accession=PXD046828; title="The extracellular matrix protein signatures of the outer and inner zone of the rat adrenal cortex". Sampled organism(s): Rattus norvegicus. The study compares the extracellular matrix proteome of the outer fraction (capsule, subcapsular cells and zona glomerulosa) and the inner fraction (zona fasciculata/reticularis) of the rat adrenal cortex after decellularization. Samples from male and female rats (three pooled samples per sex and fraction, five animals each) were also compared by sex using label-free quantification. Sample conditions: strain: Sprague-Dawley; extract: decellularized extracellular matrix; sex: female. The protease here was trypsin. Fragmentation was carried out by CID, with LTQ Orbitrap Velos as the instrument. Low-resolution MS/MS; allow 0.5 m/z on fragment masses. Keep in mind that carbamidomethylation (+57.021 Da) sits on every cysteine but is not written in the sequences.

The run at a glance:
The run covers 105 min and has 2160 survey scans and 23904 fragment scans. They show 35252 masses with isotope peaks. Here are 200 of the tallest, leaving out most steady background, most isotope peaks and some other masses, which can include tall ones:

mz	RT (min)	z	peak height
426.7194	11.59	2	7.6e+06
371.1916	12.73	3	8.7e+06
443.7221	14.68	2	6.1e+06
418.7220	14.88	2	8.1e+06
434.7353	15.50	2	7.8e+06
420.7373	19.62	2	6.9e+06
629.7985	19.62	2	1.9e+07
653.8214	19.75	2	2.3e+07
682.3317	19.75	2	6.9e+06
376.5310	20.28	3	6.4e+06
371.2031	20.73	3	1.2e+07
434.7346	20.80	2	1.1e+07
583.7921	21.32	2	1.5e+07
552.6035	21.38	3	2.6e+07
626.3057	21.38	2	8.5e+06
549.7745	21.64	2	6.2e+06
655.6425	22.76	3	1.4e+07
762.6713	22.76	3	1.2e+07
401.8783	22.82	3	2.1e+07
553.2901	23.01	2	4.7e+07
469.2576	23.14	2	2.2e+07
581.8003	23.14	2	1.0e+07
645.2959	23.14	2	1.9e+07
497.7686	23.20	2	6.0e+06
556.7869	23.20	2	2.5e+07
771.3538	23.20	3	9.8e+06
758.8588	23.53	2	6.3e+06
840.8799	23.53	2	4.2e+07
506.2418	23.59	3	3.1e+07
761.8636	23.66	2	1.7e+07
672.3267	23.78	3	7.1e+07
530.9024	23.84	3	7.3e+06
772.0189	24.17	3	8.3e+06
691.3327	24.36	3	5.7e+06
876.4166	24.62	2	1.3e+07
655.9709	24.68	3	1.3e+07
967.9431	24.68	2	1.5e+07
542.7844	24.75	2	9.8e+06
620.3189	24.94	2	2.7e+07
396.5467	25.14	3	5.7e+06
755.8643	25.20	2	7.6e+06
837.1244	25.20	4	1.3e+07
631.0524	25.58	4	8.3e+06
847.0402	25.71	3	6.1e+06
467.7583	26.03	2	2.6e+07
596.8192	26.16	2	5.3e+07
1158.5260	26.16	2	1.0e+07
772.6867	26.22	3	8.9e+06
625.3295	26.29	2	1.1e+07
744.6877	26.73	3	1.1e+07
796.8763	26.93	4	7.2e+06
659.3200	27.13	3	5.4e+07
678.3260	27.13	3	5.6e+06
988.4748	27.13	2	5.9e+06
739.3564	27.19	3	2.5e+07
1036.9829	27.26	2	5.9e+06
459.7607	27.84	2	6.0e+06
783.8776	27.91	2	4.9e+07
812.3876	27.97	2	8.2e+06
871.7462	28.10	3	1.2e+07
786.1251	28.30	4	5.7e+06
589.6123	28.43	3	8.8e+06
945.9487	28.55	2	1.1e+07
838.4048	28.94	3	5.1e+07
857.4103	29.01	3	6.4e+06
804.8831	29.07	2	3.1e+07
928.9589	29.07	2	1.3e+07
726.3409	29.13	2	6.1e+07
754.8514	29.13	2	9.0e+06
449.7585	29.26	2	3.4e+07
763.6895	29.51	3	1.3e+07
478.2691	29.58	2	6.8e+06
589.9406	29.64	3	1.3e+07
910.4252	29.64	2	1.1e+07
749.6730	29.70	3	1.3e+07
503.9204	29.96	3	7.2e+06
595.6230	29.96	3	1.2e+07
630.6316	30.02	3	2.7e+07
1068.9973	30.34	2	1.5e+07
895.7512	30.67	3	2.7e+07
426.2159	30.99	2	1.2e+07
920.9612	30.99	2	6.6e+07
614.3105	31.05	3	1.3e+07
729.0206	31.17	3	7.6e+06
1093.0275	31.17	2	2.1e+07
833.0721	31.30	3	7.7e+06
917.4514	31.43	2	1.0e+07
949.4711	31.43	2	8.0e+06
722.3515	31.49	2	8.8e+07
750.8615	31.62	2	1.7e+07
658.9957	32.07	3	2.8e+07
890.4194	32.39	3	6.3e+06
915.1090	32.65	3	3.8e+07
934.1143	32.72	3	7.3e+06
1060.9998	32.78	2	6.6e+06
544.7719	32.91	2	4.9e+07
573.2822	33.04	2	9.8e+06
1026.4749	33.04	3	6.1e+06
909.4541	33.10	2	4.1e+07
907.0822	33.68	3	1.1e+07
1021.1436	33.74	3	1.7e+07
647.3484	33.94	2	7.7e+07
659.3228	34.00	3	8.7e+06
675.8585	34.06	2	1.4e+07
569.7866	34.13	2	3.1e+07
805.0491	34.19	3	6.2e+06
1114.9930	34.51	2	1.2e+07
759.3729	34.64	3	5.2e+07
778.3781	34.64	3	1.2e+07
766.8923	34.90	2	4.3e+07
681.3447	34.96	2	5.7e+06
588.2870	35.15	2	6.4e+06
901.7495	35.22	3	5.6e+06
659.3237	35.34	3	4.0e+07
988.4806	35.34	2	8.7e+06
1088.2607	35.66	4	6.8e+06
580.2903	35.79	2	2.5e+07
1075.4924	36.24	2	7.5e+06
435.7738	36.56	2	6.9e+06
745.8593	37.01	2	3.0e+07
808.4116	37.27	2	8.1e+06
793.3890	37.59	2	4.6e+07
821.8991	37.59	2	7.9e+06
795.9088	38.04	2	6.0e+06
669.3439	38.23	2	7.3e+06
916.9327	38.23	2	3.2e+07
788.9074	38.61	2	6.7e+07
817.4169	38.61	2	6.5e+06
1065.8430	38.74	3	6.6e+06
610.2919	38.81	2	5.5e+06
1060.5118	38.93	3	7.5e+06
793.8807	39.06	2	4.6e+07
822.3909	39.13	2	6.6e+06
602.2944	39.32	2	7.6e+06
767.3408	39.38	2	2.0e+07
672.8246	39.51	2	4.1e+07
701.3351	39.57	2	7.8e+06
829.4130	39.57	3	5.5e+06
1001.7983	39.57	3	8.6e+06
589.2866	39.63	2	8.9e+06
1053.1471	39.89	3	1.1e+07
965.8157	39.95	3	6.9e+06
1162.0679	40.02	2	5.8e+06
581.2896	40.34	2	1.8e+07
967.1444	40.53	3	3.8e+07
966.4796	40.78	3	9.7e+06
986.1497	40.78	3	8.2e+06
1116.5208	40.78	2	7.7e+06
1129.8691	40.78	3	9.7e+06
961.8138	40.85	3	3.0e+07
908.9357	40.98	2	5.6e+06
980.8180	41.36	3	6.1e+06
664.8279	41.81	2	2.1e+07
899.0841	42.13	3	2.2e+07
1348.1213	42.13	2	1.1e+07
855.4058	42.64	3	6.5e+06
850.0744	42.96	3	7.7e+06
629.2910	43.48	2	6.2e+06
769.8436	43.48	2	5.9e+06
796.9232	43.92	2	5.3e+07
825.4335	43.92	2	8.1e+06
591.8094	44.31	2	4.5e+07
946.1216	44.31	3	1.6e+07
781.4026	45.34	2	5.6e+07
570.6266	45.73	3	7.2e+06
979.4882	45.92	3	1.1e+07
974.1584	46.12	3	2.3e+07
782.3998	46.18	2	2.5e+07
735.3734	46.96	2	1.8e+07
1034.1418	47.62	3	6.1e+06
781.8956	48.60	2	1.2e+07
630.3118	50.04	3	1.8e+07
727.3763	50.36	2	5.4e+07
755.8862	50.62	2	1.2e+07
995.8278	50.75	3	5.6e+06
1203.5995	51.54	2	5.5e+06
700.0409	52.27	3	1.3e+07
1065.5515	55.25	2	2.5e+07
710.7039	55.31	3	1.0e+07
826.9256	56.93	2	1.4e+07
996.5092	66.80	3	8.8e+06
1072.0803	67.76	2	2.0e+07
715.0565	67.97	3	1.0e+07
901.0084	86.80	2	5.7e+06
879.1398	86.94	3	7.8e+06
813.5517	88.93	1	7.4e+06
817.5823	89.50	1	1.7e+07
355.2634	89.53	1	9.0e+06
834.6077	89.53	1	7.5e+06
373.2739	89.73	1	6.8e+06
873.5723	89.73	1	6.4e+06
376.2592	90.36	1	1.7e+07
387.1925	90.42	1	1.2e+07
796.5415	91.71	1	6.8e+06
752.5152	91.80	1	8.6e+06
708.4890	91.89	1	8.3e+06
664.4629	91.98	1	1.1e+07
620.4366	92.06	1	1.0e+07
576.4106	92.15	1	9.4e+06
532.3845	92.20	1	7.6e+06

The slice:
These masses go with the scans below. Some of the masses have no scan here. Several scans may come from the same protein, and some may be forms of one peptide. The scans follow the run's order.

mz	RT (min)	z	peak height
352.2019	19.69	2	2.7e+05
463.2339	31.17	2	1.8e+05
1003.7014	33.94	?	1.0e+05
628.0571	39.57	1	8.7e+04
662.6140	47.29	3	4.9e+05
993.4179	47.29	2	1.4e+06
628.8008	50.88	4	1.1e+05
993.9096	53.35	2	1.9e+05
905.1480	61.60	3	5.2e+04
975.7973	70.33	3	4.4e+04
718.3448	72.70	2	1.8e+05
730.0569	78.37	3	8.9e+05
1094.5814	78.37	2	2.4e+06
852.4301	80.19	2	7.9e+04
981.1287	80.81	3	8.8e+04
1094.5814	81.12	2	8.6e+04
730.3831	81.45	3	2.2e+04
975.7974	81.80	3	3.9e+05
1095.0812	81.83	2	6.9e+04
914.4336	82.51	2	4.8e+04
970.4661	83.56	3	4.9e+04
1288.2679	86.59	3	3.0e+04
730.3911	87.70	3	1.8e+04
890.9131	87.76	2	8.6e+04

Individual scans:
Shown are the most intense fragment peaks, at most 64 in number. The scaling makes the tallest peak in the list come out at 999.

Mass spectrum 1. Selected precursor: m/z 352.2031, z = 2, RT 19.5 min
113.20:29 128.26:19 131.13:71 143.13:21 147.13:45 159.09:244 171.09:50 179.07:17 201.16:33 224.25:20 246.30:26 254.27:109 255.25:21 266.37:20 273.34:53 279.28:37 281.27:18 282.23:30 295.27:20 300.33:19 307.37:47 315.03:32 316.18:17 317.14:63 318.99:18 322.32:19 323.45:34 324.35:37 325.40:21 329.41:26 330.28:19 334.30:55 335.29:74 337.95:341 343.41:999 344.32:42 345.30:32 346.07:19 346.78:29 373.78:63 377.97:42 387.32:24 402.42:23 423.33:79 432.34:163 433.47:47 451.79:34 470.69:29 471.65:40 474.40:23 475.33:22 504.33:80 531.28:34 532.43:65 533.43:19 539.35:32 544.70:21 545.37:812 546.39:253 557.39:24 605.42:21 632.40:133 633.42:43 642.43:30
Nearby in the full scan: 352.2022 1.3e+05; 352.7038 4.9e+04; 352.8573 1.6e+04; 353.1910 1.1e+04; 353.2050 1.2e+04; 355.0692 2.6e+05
Interpretation: ASIDAVK
Confidence: 0.98
Other contenders: none
Annotated peaks:
147.13  y1
246.30  y2
432.34  y4
545.37  y5
632.40  y6
159.09  b2
557.39  b6
254.27  b3-18
539.35  b6-18
131.13  a2
343.41  parent-18^2
433.47  y4+i
546.39  y5+i
633.42  y6+i

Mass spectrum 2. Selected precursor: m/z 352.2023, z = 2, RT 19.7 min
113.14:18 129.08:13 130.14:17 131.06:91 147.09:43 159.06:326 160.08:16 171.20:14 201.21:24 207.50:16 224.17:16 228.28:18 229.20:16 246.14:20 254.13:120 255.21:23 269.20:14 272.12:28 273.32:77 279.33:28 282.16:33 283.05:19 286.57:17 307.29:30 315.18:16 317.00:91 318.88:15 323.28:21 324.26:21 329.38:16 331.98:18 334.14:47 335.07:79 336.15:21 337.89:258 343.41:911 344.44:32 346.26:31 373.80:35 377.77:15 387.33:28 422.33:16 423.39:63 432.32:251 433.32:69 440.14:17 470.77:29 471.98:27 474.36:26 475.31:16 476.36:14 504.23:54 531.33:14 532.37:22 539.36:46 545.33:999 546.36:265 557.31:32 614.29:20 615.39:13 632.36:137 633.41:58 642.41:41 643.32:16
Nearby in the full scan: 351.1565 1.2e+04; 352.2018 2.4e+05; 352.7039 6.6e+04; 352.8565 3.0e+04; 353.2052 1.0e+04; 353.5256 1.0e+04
Same precursor as scan 1 and at about the same time. The peaks in common include that scan's b2, b6, y1, y2, y4, y5 and y6.
Interpretation: ASIDAVK
Confidence: 0.99
Other contenders: none
Annotated peaks:
147.09  y1
246.14  y2
432.32  y4
545.33  y5
632.36  y6
317.00  y6^2
159.06  b2
272.12  b3
387.33  b4
557.31  b6
614.29  y6-18
254.13  b3-18
539.36  b6-18
131.06  a2
343.41  parent-18^2
433.32  y4+i
546.36  y5+i
633.41  y6+i

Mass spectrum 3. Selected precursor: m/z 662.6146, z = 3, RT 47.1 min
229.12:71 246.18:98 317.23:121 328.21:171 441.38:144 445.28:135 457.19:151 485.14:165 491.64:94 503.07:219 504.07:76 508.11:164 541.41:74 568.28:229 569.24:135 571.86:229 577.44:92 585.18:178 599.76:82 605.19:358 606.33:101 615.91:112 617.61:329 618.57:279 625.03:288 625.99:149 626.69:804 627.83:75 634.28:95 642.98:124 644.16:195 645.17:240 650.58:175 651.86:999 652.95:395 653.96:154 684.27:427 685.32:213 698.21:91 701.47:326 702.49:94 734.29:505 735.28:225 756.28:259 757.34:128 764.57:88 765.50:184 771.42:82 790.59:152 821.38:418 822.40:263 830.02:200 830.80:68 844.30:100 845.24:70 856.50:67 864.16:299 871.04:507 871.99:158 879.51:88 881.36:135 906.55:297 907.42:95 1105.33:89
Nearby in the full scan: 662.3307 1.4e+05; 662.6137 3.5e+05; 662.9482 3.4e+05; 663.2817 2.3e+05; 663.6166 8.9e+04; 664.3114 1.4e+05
Interpretation: NNVEQVCCTFECQAAR
Confidence: 0.99
Other contenders: none
Annotated peaks:
246.18  y2
317.23  y3
445.28  y4
605.19  y5
734.29  y6
881.36  y7
441.38  y7^2
491.64  y8^2
571.86  y9^2
651.86  y10^2
701.47  y11^2
765.50  y12^2
830.02  y13^2
879.51  y14^2
328.21  b3
457.19  b4
585.18  b5
684.27  b6
844.30  b7
1105.33  b9
626.69  b10^2
771.42  b12^2
871.04  b14^2
906.55  b15^2
568.28  b5-17
617.61  b10-18^2
606.33  y5+i
685.32  b6+i
735.28  y6+i
845.24  b7+i

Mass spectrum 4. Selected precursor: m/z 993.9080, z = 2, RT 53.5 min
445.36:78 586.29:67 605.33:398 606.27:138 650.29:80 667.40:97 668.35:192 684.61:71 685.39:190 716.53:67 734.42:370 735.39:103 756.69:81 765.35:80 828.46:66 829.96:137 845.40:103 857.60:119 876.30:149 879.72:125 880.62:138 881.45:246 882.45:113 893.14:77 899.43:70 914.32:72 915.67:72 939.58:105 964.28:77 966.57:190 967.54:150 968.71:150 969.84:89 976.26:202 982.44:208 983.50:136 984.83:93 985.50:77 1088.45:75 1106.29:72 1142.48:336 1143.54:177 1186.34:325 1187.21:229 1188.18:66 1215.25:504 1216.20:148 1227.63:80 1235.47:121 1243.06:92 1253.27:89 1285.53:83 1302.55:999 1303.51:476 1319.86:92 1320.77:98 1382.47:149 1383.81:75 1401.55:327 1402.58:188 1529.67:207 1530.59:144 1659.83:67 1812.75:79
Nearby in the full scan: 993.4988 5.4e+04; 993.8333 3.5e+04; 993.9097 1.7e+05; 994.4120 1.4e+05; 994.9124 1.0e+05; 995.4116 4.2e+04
Relative to scan 3, this peptide measures about 0.98 Da heavier. Shared peaks include scan 3's y4, y5, y6, y7, y12^2, y13^2 and y14^2.
Interpretation: N[+0.9840]NVEQVCCTFECQAAR
Confidence: 0.55
Other contenders: NN[+0.9840]VEQVCCTFECQAAR (prob. 0.30); NNVEQ[+0.9840]VCCTFECQAAR (prob. 0.05)
Annotated peaks for the first candidate:
445.36  y4
605.33  y5
734.42  y6
881.45  y7
982.44  y8
1142.48  y9
1302.55  y10
1401.55  y11
1529.67  y12
765.35  y12^2
829.96  y13^2
879.72  y14^2
586.29  b5
685.39  b6
845.40  b7
1382.47  b11
1812.75  b15
1285.53  y10-17
667.40  b6-18
668.35  b6-17
828.46  b7-17
1088.45  b9-18
1235.47  b10-18
984.83  parent-18^2
606.27  y5+i
735.39  y6+i
882.45  y7+i
983.50  y8+i
1143.54  y9+i
1303.51  y10+i
1402.58  y11+i
1530.59  y12+i

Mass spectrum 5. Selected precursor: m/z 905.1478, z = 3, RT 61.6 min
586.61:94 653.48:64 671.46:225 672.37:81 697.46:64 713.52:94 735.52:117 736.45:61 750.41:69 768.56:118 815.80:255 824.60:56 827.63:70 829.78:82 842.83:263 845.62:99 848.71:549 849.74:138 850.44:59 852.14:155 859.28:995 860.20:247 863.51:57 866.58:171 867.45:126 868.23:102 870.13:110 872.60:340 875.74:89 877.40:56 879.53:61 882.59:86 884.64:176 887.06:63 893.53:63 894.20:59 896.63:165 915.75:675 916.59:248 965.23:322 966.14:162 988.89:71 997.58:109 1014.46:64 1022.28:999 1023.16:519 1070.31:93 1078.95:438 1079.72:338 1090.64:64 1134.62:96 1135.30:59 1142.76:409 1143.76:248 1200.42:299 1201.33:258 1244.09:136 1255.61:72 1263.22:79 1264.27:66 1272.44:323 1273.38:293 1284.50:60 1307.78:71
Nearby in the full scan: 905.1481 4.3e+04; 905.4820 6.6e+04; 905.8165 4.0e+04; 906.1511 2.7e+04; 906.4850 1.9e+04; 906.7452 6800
Interpretation: VAGSDQLNVISCQGLSQSRPGISLVK
Confidence: 0.99
Other contenders: none
Annotated peaks:
713.52  y7
586.61  y11^2
735.52  y14^2
859.28  y16^2
915.75  y17^2
965.23  y18^2
1022.28  y19^2
1078.95  y20^2
1142.76  y21^2
1200.42  y22^2
1244.09  y23^2
829.78  y23^3
1272.44  y24^2
848.71  y24^3
1307.78  y25^2
872.60  y25^3
884.64  b9
997.58  b10
879.53  b17^2
1134.62  b22^2
1263.22  y24-18^2
671.46  y13^2 or b7
815.80  y15^2 or b16^2

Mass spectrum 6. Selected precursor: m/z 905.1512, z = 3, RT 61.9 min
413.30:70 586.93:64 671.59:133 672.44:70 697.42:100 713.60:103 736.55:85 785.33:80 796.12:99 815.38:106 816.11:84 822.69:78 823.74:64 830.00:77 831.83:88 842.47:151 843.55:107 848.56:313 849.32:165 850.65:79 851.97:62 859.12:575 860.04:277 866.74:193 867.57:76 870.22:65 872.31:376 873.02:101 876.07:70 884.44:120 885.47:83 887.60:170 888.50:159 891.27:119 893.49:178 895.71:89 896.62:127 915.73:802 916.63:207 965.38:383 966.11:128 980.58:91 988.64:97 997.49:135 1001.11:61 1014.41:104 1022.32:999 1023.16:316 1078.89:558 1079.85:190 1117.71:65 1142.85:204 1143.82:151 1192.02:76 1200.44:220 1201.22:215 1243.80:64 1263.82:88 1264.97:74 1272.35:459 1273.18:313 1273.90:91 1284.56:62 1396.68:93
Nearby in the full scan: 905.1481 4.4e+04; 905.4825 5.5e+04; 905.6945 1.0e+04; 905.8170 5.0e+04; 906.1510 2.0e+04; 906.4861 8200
The same precursor as scan 5 and at about the same time. Recurring here: that scan's y19^2, y20^2, y21^2, y22^2, y23^2, y24^2, y24^3 and y25^3.
Interpretation: VAGSDQLNVISCQGLSQSRPGISLVK
Confidence: 0.90
Other contenders: none
Annotated peaks:
713.60  y7
671.59  y13^2
859.12  y16^2
915.73  y17^2
965.38  y18^2
1022.32  y19^2
1078.89  y20^2
1142.85  y21^2
1200.44  y22^2
1243.80  y23^2
1272.35  y24^2
848.56  y24^3
872.31  y25^3
785.33  b8
884.44  b9
997.49  b10
1001.11  b19^2
980.58  b10-17
815.38  b16^2 or y15^2
885.47  b9+i

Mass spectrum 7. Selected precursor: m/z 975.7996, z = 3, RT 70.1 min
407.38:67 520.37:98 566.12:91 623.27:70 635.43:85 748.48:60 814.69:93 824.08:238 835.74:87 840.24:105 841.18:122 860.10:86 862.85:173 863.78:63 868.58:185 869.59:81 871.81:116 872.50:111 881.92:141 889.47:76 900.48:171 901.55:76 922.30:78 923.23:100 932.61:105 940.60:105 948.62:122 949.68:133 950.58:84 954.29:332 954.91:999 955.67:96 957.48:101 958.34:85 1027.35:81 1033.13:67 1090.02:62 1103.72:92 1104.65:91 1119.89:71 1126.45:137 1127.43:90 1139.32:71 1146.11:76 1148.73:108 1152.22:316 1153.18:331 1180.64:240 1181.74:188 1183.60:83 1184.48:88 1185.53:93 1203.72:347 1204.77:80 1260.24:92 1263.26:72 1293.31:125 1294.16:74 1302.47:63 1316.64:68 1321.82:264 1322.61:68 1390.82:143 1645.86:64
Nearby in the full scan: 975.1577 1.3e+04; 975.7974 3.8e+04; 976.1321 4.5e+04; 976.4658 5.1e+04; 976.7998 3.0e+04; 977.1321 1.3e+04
Interpretation: GPEGPQGPP[+15.9949]GHVGPPGPDECEILDIIM[+15.9949]K
Confidence: 0.75
Other contenders: none
Annotated peaks:
407.38  y3
520.37  y4
635.43  y5
748.48  y6
1645.86  y14
871.81  y15^2
900.48  y16^2
1103.72  y20^2
1152.22  y21^2
1180.64  y22^2
1293.31  y24^2
1321.82  y25^2
566.12  b6
623.27  b7
1027.35  b11
1126.45  b12
1183.60  b13
1033.13  b21^2
1146.11  b23^2
1203.72  b24^2
1260.24  b25^2
1316.64  b26^2
862.85  y24^3 or y15-18^2
1127.43  b12+i

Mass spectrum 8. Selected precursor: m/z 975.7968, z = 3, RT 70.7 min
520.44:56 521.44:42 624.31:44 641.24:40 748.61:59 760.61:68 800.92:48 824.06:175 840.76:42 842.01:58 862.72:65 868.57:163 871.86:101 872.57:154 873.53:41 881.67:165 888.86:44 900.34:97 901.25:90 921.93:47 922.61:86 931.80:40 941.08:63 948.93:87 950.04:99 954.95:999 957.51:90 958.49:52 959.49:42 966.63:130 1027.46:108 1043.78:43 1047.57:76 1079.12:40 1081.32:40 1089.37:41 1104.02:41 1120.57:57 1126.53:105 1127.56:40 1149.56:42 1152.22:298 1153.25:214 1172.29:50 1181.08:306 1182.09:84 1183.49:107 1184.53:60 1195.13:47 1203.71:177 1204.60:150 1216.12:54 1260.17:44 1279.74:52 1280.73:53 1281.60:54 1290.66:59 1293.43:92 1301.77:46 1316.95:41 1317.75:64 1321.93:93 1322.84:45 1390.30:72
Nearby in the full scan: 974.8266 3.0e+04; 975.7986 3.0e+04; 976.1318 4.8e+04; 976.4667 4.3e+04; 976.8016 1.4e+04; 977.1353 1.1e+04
Interpretation: GPEGPQGPP[+15.9949]GHVGPPGPDECEILDIIM[+15.9949]K
Confidence: 0.70
Other contenders: none
Annotated peaks:
520.44  y4
748.61  y6
1279.74  y10
871.86  y15^2
900.34  y16^2
950.04  y17^2
1152.22  y21^2
1293.43  y24^2
1321.93  y25^2
881.67  y25^3
1027.46  b11
1126.53  b12
1183.49  b13
1280.73  b14
824.06  b18^2
1203.71  b24^2
1260.17  b25^2
1390.30  b27^2
1127.56  b12+i
1184.53  b13+i

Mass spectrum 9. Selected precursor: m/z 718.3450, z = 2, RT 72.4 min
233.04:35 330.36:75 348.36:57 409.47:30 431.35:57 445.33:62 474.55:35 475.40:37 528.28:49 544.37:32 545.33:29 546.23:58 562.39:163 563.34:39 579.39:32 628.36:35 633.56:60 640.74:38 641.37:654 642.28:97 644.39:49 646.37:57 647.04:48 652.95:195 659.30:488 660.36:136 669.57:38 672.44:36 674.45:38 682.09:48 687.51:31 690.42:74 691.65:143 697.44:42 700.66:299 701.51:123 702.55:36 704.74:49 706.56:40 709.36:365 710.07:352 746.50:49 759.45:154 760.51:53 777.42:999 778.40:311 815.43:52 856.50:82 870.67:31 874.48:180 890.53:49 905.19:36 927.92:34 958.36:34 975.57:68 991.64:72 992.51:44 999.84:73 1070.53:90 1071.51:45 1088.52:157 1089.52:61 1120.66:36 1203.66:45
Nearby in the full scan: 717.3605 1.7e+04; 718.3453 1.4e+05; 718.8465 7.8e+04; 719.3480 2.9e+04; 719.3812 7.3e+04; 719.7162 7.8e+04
Interpretation: DAEETISQTIDTI
Confidence: 0.99
Other contenders: none
Annotated peaks:
233.04  y2
348.36  y3
562.39  y5
690.42  y6
777.42  y7
890.53  y8
991.64  y9
1120.66  y10
445.33  b4
546.23  b5
659.30  b6
746.50  b7
874.48  b8
975.57  b9
1088.52  b10
1203.66  b11
544.37  y5-18
672.44  y6-18
759.45  y7-18
528.28  b5-18
641.37  b6-18
856.50  b8-18
1070.53  b10-18
709.36  parent-18^2
563.34  y5+i
642.28  b6-18+i
660.36  b6+i
778.40  y7+i
992.51  y9+i
1089.52  b10+i

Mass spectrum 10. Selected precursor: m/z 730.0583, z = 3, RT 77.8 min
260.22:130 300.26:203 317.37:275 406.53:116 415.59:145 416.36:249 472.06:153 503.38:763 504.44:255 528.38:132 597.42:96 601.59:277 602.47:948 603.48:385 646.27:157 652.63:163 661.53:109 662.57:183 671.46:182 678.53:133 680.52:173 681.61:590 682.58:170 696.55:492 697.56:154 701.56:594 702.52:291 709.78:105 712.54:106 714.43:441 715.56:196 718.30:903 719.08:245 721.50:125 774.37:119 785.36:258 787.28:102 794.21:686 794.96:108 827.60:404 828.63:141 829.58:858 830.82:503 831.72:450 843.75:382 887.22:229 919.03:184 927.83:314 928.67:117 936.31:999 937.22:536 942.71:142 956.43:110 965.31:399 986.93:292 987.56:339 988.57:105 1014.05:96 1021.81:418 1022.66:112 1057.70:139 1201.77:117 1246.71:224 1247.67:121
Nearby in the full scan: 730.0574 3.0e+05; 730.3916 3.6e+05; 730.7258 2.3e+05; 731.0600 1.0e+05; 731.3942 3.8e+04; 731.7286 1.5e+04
Interpretation: DTTPLSVLCGSDIQVVSVGIK
Confidence: 0.99
Other contenders: none
Annotated peaks:
260.22  y2
317.37  y3
416.36  y4
503.38  y5
602.47  y6
701.56  y7
829.58  y8
942.71  y9
472.06  y9^2
1057.70  y10
1201.77  y12
601.59  y12^2
681.61  y13^2
936.31  y18^2
986.93  y19^2
528.38  b5
714.43  b7
827.60  b8
987.56  b9
1246.71  b12
680.52  b13^2
794.21  b15^2
843.75  b16^2
887.22  b17^2
965.31  b19^2
1021.81  b20^2
597.42  b6-18
671.46  b13-18^2
300.26  y3-17 or b3-18
504.44  y5+i
603.48  y6+i
702.52  y7+i
715.56  b7+i
828.63  b8+i
988.57  b9+i
1247.67  b12+i

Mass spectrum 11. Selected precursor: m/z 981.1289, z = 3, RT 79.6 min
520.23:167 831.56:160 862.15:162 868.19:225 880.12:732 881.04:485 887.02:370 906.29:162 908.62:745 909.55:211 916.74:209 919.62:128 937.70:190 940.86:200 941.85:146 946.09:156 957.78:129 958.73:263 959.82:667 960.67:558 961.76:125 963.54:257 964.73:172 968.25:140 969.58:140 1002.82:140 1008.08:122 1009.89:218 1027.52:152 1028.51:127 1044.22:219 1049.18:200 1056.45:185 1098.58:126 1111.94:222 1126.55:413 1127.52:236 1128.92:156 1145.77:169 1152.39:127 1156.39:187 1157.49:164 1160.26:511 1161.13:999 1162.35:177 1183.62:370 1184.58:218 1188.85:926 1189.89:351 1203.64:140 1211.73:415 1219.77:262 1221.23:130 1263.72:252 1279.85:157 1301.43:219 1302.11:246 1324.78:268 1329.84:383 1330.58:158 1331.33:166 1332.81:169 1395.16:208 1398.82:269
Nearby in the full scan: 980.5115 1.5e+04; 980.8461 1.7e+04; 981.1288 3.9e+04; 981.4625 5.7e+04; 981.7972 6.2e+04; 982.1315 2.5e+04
Interpretation: GPEGPQGPP[+15.9949]GHVGPP[+15.9949]GP[+15.9949]DECEILDIIMK
Confidence: 0.15
Other contenders: GPEGPQGPP[+15.9949]GHVGPP[+15.9949]GPDECEILDIIM[+15.9949]K (prob. 0.15); GPEGPQGPP[+15.9949]GHVGP[+15.9949]P[+15.9949]GPDECEILDIIMK (prob. 0.05)
Annotated peaks for the first candidate:
1263.72  y10
880.12  y15^2
908.62  y16^2
1111.94  y20^2
1160.26  y21^2
1188.85  y22^2
1301.43  y24^2
1329.84  y25^2
887.02  y25^3
1027.52  b11
1126.55  b12
1183.62  b13
1049.18  b21^2
1219.77  b24^2
1332.81  b26^2
1028.51  b11+i
1127.52  b12+i
1184.58  b13+i

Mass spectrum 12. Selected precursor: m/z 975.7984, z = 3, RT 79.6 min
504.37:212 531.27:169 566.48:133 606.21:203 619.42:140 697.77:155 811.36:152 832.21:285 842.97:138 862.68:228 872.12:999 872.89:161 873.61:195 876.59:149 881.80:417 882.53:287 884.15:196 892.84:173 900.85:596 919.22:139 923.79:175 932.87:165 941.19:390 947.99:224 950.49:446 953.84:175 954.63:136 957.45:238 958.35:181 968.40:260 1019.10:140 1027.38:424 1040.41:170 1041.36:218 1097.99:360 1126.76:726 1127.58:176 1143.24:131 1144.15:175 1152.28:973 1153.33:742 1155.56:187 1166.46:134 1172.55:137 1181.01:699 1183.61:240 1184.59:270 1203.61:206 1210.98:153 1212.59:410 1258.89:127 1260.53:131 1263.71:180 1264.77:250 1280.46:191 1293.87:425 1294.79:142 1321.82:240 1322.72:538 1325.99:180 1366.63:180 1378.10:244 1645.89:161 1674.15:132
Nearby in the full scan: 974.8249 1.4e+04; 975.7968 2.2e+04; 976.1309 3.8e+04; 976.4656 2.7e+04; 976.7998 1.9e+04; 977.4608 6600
Interpretation: GPEGPQGPP[+15.9949]GHVGPP[+15.9949]GPDECEILDIIMK
Confidence: 0.35
Other contenders: none
Annotated peaks:
504.37  y4
619.42  y5
1263.71  y10
1645.89  y14
872.12  y15^2
900.85  y16^2
1152.28  y21^2
1181.01  y22^2
1321.82  y25^2
881.80  y25^3
566.48  b6
1027.38  b11
1126.76  b12
1183.61  b13
1280.46  b14
697.77  b15^2
832.21  b18^2
1041.36  b21^2
941.19  y17-18^2
606.21  b7-17
1155.56  a13
1127.58  b12+i

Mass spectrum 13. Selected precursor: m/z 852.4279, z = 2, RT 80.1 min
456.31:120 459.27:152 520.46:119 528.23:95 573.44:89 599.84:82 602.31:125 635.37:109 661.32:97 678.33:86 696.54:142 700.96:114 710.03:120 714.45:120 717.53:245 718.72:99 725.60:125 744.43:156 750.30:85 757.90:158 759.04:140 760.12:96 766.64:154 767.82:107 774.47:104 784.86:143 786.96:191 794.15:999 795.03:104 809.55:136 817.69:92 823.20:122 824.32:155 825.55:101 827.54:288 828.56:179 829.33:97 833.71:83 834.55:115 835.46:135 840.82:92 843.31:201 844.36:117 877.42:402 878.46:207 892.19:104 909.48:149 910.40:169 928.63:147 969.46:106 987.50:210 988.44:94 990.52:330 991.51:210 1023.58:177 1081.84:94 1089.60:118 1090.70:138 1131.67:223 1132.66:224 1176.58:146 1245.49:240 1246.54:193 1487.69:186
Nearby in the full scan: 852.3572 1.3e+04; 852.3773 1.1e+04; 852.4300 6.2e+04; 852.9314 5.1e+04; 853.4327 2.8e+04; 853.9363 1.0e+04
Relative to scan 10, the neutral mass is about 484.31 Da lighter. Recurring here: that scan's b5, b7, b8 and b9. Shifted by that mass: that scan's y10 to 573.44 (y5 here), y12 to 717.53 (y7 here).
Interpretation: DTTPLSVLCGSDIQVV
Confidence: 0.99
Other contenders: none
Annotated peaks:
573.44  y5
717.53  y7
877.42  y8
990.52  y9
1089.60  y10
1176.58  y11
528.23  b5
714.45  b7
827.54  b8
987.50  b9
1131.67  b11
1487.69  b14
809.55  b8-18
969.46  b9-18
843.31  parent-18^2
718.72  y7+i
828.56  b8+i
878.46  y8+i
988.44  b9+i
991.51  y9+i

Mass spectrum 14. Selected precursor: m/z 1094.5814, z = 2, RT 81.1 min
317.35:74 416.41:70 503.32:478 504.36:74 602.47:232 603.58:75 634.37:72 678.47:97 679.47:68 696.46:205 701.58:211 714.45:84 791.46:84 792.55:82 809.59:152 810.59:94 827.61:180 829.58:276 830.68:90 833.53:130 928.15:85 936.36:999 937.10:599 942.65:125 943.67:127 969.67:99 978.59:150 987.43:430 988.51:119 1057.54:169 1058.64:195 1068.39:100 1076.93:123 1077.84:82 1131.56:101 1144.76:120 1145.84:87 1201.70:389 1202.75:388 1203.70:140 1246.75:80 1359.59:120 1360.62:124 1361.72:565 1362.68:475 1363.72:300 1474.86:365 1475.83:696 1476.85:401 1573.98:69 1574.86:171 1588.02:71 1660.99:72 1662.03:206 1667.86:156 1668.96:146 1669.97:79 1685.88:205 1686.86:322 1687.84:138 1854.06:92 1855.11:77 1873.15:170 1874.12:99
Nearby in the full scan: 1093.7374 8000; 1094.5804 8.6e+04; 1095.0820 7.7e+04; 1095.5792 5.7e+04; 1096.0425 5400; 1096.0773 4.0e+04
The same neutral mass as scan 10, at another charge, but 3 min later. Recurring here: scan 10's y5, y6, y7, y8, y9, y10, y12 and y18^2.
Interpretation: DTTPLSVLCGSDIQVVSVGIK
Confidence: 0.99
Other contenders: none
Annotated peaks:
317.35  y3
416.41  y4
503.32  y5
602.47  y6
701.58  y7
829.58  y8
942.65  y9
1057.54  y10
1144.76  y11
1201.70  y12
1361.72  y13
1474.86  y14
1573.98  y15
1660.99  y16
936.36  y18^2
714.45  b7
827.61  b8
987.43  b9
1131.56  b11
1246.75  b12
1359.59  b13
1685.88  b16
696.46  b7-18
809.59  b8-18
1667.86  b16-18
1854.06  y18-17 or b18-18
504.36  y5+i
603.58  y6+i
810.59  b8-18+i
830.68  y8+i
988.51  b9+i
1145.84  y11+i
1360.62  b13+i
1362.68  y13+i
1668.96  b16-18+i

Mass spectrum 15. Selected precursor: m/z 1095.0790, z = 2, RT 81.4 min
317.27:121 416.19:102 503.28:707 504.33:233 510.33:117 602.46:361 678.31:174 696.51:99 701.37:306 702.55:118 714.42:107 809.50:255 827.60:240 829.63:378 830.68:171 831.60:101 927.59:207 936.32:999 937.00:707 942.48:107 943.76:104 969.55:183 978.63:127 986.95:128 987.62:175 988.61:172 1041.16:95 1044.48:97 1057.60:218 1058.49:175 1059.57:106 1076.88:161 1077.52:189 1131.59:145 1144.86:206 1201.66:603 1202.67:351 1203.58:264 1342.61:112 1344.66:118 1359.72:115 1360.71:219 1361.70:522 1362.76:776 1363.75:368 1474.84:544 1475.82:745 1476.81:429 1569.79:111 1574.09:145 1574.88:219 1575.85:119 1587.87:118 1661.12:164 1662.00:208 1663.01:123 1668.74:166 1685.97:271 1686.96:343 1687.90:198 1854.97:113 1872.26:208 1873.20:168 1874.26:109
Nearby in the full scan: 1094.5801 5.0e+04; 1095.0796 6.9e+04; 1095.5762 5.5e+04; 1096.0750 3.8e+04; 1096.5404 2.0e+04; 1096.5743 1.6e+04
Against scan 10, the neutral mass is about 0.99 Da heavier. Recurring here: that scan's b8, b9, y3, y4, y5, y6, y7 and y18^2.
Interpretation: DTTPLSVLCGSDIQ[+0.9840]VVSVGIK
Confidence: 0.50
Other contenders: DTTPLSVLCGSDIQVVSVGIK as its M+1 isotope (prob. 0.35)
Annotated peaks for the first candidate:
317.27  y3
416.19  y4
503.28  y5
602.46  y6
701.37  y7
943.76  y9
1362.76  y13
1475.82  y14
1574.88  y15
1662.00  y16
1872.26  y18
936.32  y18^2
714.42  b7
827.60  b8
987.62  b9
1044.48  b10
1131.59  b11
1359.72  b13
1587.87  b15
1686.96  b16
1344.66  y13-18
510.33  b5-18
696.51  b7-18
809.50  b8-18
969.55  b9-18
1569.79  b15-18
1668.74  b16-18
1854.97  b18-18 or y18-17
504.33  y5+i
702.55  y7+i
1363.75  y13+i
1476.81  y14+i
1575.85  y15+i
1663.01  y16+i
1687.90  b16+i
1873.20  y18+i

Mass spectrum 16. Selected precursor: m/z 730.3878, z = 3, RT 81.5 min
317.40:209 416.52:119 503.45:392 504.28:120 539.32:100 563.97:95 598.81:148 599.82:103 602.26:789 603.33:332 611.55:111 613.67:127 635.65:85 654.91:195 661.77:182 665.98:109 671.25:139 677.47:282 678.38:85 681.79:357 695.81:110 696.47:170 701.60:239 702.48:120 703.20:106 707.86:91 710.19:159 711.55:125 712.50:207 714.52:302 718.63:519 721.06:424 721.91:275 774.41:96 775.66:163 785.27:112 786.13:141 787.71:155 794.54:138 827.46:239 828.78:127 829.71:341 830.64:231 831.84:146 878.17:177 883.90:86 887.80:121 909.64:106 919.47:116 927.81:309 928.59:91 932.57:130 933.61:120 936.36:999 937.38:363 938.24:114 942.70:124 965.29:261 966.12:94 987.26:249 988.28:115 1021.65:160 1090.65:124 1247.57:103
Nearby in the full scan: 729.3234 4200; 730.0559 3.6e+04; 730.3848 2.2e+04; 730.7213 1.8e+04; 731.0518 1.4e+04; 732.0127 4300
Relative to scan 10, this peptide measures about 0.99 Da heavier. Shared peaks include that scan's b7, b15^2, y3, y5, y7, y13^2 and y19^2.
Interpretation: DTTPLSVLCGSDIQ[+0.9840]VVSVGIK
Confidence: 0.65
Other contenders: DTTPLSVLCGSDIQVVSVGIK as its M+1 isotope (prob. 0.10)
Annotated peaks for the first candidate:
317.40  y3
503.45  y5
701.60  y7
830.64  y8
602.26  y12^2
681.79  y13^2
987.26  y19^2
714.52  b7
794.54  b15^2
887.80  b17^2
696.47  b7-18
504.28  y5+i
702.48  y7+i

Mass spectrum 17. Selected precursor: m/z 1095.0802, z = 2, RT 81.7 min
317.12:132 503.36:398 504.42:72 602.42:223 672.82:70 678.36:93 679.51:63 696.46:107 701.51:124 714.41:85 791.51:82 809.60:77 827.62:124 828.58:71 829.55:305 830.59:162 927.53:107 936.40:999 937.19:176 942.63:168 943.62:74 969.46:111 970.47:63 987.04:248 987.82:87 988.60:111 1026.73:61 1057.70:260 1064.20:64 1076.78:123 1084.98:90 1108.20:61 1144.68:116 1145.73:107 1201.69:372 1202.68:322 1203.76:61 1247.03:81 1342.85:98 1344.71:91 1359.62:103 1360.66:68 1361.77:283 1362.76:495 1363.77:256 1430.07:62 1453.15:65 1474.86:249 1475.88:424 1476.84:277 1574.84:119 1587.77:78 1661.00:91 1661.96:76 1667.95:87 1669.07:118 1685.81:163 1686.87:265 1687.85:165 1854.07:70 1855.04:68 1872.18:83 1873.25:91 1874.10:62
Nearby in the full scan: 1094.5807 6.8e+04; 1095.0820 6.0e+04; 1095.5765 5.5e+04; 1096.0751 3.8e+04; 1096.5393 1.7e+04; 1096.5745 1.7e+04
Interpretation: DTTPLSVLCGSDIQVVSVGIK as its M+1 isotope
Confidence: 0.65
Other contenders: DTTPLSVLCGSDIQ[+0.9840]VVSVGIK (prob. 0.10)
Annotated peaks for the first candidate:
317.12  y3
503.36  y5
602.42  y6
701.51  y7
829.55  y8
942.63  y9
1057.70  y10
1144.68  y11
1201.69  y12
1361.77  y13
1474.86  y14
1661.00  y16
936.40  y18^2
987.04  y19^2
714.41  b7
827.62  b8
1359.62  b13
1685.81  b16
1344.71  y13-17
696.46  b7-18
809.60  b8-18
969.46  b9-18
1667.95  b16-18
504.42  y5+i
828.58  b8+i
830.59  y8+i
943.62  y9+i
1202.68  y12+i
1360.66  b13+i
1661.96  y16+i

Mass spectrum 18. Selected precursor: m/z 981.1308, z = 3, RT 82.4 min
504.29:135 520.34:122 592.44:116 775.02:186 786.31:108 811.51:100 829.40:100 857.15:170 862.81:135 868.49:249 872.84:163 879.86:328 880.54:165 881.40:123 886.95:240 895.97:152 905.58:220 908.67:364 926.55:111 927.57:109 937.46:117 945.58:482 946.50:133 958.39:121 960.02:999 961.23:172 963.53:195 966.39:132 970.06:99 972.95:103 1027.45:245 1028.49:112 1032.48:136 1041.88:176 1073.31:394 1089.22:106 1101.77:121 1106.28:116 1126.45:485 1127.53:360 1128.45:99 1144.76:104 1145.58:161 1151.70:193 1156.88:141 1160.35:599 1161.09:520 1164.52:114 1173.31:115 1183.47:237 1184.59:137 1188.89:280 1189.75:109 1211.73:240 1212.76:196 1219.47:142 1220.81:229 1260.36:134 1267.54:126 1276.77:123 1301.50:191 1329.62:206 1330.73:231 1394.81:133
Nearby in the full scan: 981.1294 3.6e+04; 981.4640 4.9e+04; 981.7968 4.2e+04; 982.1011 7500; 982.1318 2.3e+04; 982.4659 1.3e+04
Interpretation: GPEGPQGPP[+15.9949]GHVGPP[+15.9949]GPDECEILDIIM[+15.9949]K
Confidence: 0.20
Other contenders: GPEGPQGPP[+15.9949]GHVGPP[+15.9949]GP[+15.9949]DECEILDIIMK (prob. 0.10)
Annotated peaks for the first candidate:
520.34  y4
879.86  y15^2
908.67  y16^2
958.39  y17^2
1160.35  y21^2
1188.89  y22^2
1329.62  y25^2
1027.45  b11
1126.45  b12
1183.47  b13
592.44  b13^2
1211.73  b24^2
1028.49  b11+i
1127.53  b12+i
1184.59  b13+i

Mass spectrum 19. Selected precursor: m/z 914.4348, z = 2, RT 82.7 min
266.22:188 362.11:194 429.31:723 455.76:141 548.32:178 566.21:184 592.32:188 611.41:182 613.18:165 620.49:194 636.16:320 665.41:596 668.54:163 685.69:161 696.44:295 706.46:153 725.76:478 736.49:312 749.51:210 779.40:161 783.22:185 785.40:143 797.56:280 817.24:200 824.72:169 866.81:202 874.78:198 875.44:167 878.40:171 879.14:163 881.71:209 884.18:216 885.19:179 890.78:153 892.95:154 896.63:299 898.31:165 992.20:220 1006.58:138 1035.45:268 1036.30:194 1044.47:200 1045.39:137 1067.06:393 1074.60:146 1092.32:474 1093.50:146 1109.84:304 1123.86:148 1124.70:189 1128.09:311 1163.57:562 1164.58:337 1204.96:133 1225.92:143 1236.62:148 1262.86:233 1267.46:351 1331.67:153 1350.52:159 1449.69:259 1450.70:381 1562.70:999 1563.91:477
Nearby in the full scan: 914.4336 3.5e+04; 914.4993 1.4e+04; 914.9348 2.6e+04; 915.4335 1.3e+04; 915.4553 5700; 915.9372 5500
Interpretation: DVFGFVAGSDQLNVISC
Confidence: 0.99
Other contenders: none
Annotated peaks:
266.22  y2
592.32  y5
1035.45  y9
1092.32  y10
1163.57  y11
1262.86  y12
362.11  b3
566.21  b5
665.41  b6
736.49  b7
1236.62  b12
1350.52  b13
1449.69  b14
1562.70  b15
548.32  b5-18
1036.30  y9+i
1093.50  y10+i
1164.58  y11+i

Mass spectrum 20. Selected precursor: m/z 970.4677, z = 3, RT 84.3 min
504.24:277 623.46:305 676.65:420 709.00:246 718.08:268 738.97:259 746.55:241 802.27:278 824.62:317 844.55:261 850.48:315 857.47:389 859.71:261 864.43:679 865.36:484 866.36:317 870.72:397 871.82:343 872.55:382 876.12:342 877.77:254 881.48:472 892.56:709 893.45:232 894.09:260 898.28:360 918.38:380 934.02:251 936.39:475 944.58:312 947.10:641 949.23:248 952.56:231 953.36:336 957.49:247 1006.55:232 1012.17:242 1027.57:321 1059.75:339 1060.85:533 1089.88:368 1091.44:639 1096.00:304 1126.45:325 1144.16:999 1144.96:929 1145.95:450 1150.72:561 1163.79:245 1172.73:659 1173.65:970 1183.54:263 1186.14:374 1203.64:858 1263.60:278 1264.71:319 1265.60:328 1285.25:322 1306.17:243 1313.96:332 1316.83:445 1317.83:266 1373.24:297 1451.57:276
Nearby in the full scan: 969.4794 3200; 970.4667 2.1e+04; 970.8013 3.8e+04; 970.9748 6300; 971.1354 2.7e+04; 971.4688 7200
Interpretation: GPEGPQGPP[+15.9949]GHVGPPGPDECEILDIIMK
Confidence: 0.65
Other contenders: none
Annotated peaks:
504.24  y4
1263.60  y10
892.56  y16^2
1096.00  y20^2
1144.16  y21^2
1172.73  y22^2
1285.25  y24^2
1313.96  y25^2
623.46  b7
1027.57  b11
1126.45  b12
1183.54  b13
718.08  b16^2
1089.88  b22^2
1203.64  b24^2
1316.83  b26^2
957.49  y8-17
1163.79  y22-18^2
709.00  b16-18^2
1373.24  b27-18^2

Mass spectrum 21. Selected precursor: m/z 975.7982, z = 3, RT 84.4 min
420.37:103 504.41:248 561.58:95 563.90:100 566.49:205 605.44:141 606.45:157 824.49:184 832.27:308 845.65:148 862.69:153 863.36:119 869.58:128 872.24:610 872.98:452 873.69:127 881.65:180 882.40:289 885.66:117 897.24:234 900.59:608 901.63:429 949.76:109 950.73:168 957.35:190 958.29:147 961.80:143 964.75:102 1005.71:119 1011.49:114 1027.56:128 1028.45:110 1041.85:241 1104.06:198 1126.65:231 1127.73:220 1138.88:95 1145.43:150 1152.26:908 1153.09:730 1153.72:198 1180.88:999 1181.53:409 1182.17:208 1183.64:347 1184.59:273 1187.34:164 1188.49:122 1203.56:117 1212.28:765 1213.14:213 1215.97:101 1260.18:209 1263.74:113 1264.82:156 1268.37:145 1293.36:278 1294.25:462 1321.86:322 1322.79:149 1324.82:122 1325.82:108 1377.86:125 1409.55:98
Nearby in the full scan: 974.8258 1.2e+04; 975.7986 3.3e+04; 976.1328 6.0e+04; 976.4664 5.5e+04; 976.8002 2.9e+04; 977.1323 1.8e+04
Interpretation: GPEGPQGPP[+15.9949]GHVGPP[+15.9949]GPDECEILDIIMK
Confidence: 0.60
Other contenders: none
Annotated peaks:
504.41  y4
845.65  y7
1263.74  y10
872.24  y15^2
900.59  y16^2
1152.26  y21^2
1180.88  y22^2
1293.36  y24^2
1321.86  y25^2
881.65  y25^3
566.49  b6
1027.56  b11
1126.65  b12
563.90  b12^2
1183.64  b13
832.27  b18^2
1268.37  b25^2
1324.82  b26^2
420.37  b5-18
605.44  b7-18
1184.59  b13+i

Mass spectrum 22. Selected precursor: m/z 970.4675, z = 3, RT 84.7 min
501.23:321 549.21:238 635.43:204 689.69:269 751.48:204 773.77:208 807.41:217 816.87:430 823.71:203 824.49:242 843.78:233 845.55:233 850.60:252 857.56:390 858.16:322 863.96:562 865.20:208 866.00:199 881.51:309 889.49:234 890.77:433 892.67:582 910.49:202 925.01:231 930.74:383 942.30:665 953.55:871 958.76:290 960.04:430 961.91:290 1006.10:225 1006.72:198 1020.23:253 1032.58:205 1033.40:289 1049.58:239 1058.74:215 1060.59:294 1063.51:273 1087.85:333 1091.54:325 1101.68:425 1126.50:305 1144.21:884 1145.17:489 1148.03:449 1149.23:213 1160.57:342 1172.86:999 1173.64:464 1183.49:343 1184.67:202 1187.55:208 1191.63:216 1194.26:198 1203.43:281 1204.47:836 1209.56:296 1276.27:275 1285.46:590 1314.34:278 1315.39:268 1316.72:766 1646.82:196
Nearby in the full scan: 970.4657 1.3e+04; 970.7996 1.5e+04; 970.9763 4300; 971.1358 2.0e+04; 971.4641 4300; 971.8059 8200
Interpretation: unknown

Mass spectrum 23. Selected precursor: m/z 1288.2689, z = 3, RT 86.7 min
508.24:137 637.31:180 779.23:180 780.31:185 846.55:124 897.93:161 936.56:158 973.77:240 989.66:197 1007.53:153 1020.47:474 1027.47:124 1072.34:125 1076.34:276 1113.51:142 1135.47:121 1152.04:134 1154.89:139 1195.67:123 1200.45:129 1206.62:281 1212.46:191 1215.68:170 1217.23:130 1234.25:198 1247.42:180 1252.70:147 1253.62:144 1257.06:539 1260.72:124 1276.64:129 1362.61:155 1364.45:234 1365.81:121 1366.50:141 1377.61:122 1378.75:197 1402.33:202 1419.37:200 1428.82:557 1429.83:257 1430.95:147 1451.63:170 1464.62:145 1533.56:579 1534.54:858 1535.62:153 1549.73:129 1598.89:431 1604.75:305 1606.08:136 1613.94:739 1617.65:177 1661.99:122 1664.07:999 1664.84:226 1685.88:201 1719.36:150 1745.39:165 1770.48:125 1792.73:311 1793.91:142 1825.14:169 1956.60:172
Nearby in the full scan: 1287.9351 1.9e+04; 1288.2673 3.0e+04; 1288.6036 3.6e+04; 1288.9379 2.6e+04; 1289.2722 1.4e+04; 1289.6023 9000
Interpretation: CPDYTCPITFSSPTDITILLDSSASVGSHNFETTK as its M+1 isotope
Confidence: 0.90
Other contenders: none
Annotated peaks:
1020.47  y9
1206.62  y11
1364.45  y13
1451.63  y14
1792.73  y17
1217.23  y23^2
1260.72  y24^2
1377.61  y26^2
1533.56  y29^2
1664.07  y31^2
1745.39  y32^2
637.31  b5
1007.53  b8
1549.73  y15-17
1419.37  y27-18^2
779.23  b6-18
508.24  a4
1793.91  y17+i

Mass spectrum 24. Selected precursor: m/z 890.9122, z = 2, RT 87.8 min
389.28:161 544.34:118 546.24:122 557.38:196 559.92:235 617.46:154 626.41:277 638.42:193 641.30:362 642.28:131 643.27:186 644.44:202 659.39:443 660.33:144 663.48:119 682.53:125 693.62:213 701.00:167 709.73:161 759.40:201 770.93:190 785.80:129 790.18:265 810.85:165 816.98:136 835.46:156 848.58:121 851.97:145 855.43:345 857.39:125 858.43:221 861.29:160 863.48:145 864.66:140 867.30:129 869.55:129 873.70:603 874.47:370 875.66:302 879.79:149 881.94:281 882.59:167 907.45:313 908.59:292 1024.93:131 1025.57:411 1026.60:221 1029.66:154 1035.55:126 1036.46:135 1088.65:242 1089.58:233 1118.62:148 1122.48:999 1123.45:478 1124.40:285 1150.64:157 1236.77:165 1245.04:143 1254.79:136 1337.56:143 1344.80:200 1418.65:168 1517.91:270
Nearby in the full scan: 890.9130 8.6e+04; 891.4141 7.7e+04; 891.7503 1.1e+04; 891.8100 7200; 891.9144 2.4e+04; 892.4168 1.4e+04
Relative to scan 9, the neutral mass is about 345.13 Da heavier. The peaks in common include that scan's b5, b6 and b10. Moved by the same mass: scan 9's y3 to 693.62 (y6 here), y5 to 907.45 (y8 here), y6 to 1035.55 (y9 here), y7 to 1122.48 (y10 here).
Interpretation: DAEETISQTIDTIVDM
Confidence: 0.50
Other contenders: none
Annotated peaks:
693.62  y6
907.45  y8
1035.55  y9
1122.48  y10
546.24  b5
659.39  b6
1088.65  b10
641.30  b6-18
857.39  b8-17
881.94  parent-18^2
642.28  b6-18+i
660.33  b6+i
1123.45  y10+i

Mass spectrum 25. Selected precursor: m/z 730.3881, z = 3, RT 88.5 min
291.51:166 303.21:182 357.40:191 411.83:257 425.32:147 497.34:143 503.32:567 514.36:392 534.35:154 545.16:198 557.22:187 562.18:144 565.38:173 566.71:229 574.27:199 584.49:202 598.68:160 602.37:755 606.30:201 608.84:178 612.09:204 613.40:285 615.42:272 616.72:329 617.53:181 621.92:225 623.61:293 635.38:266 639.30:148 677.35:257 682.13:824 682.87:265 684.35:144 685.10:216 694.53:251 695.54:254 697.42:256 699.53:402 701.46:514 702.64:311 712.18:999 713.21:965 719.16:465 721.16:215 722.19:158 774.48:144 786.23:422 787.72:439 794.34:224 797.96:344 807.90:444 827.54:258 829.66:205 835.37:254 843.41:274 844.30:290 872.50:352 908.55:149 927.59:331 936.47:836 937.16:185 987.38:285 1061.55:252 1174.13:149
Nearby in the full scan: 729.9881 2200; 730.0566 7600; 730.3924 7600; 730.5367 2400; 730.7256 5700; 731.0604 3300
Interpretation: DTTPLSVLCGSDIQVVSVGIK as its M+1 isotope
Confidence: 0.55
Other contenders: DTTPLSVLCGSDIQ[+0.9840]VVSVGIK (prob. 0.25)
Annotated peaks for the first candidate:
503.32  y5
602.37  y6
701.46  y7
829.66  y8
787.72  y15^2
827.54  b8
987.38  b9
843.41  b16^2
936.47  b18^2 or y18^2

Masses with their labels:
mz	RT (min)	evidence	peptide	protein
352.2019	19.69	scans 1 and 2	ASIDAVK	Col6a1
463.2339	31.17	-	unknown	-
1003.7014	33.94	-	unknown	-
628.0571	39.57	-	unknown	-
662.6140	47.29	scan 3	NNVEQVCCTFECQAAR	Col6a1
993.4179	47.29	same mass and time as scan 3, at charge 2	NNVEQVCCTFECQAAR	Col6a1
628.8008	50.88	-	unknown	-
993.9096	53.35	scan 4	N[+0.9840]NVEQVCCTFECQAAR (site uncertain)	Col6a1
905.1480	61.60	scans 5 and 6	VAGSDQLNVISCQGLSQSRPGISLVK	Col6a1
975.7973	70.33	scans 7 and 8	GPEGPQGPP[+15.9949]GHVGPPGPDECEILDIIM[+15.9949]K (uncertain)	Col6a1, if the peptide is right
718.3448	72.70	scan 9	DAEETISQTIDTI	Col6a1
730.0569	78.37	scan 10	DTTPLSVLCGSDIQVVSVGIK	Col6a1
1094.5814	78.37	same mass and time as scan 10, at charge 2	DTTPLSVLCGSDIQVVSVGIK	Col6a1
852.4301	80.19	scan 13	DTTPLSVLCGSDIQVV	Col6a1
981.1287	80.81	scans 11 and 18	GPEGPQGPP[+15.9949]GHVGPP[+15.9949]GPDECEILDIIM[+15.9949]K (only a guess)	Col6a1, if the peptide is right
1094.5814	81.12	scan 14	DTTPLSVLCGSDIQVVSVGIK	Col6a1
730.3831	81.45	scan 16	DTTPLSVLCGSDIQ[+0.9840]VVSVGIK (uncertain)	Col6a1, if the peptide is right
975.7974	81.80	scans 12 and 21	GPEGPQGPP[+15.9949]GHVGPP[+15.9949]GPDECEILDIIMK (uncertain)	Col6a1, if the peptide is right
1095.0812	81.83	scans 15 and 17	DTTPLSVLCGSDIQVVSVGIK as its M+1 isotope (uncertain)	Col6a1, if the peptide is right
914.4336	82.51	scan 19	DVFGFVAGSDQLNVISC	Col6a1
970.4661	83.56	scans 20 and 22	GPEGPQGPP[+15.9949]GHVGPPGPDECEILDIIMK (uncertain)	Col6a1, if the peptide is right
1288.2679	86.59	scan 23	CPDYTCPITFSSPTDITILLDSSASVGSHNFETTK as its M+1 isotope	Col6a1
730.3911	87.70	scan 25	DTTPLSVLCGSDIQVVSVGIK as its M+1 isotope (uncertain)	Col6a1, if the peptide is right
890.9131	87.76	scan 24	DAEETISQTIDTIVDM (uncertain)	Col6a1, if the peptide is right

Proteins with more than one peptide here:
- Scans 1, 2, 3, 4, 5, 6, 9, 10, 13, 14, 15, 19 and 23: 8 peptides of Collagen alpha-1(VI) chain (Col6a1, D3ZUL3). These scans cover residues 123-129, 231-243, 249-264, 745-796 and 821-855 of its 1034 residues. Scans 7, 8, 11, 12, 16, 17, 18, 20, 21, 24 and 25 may belong here too.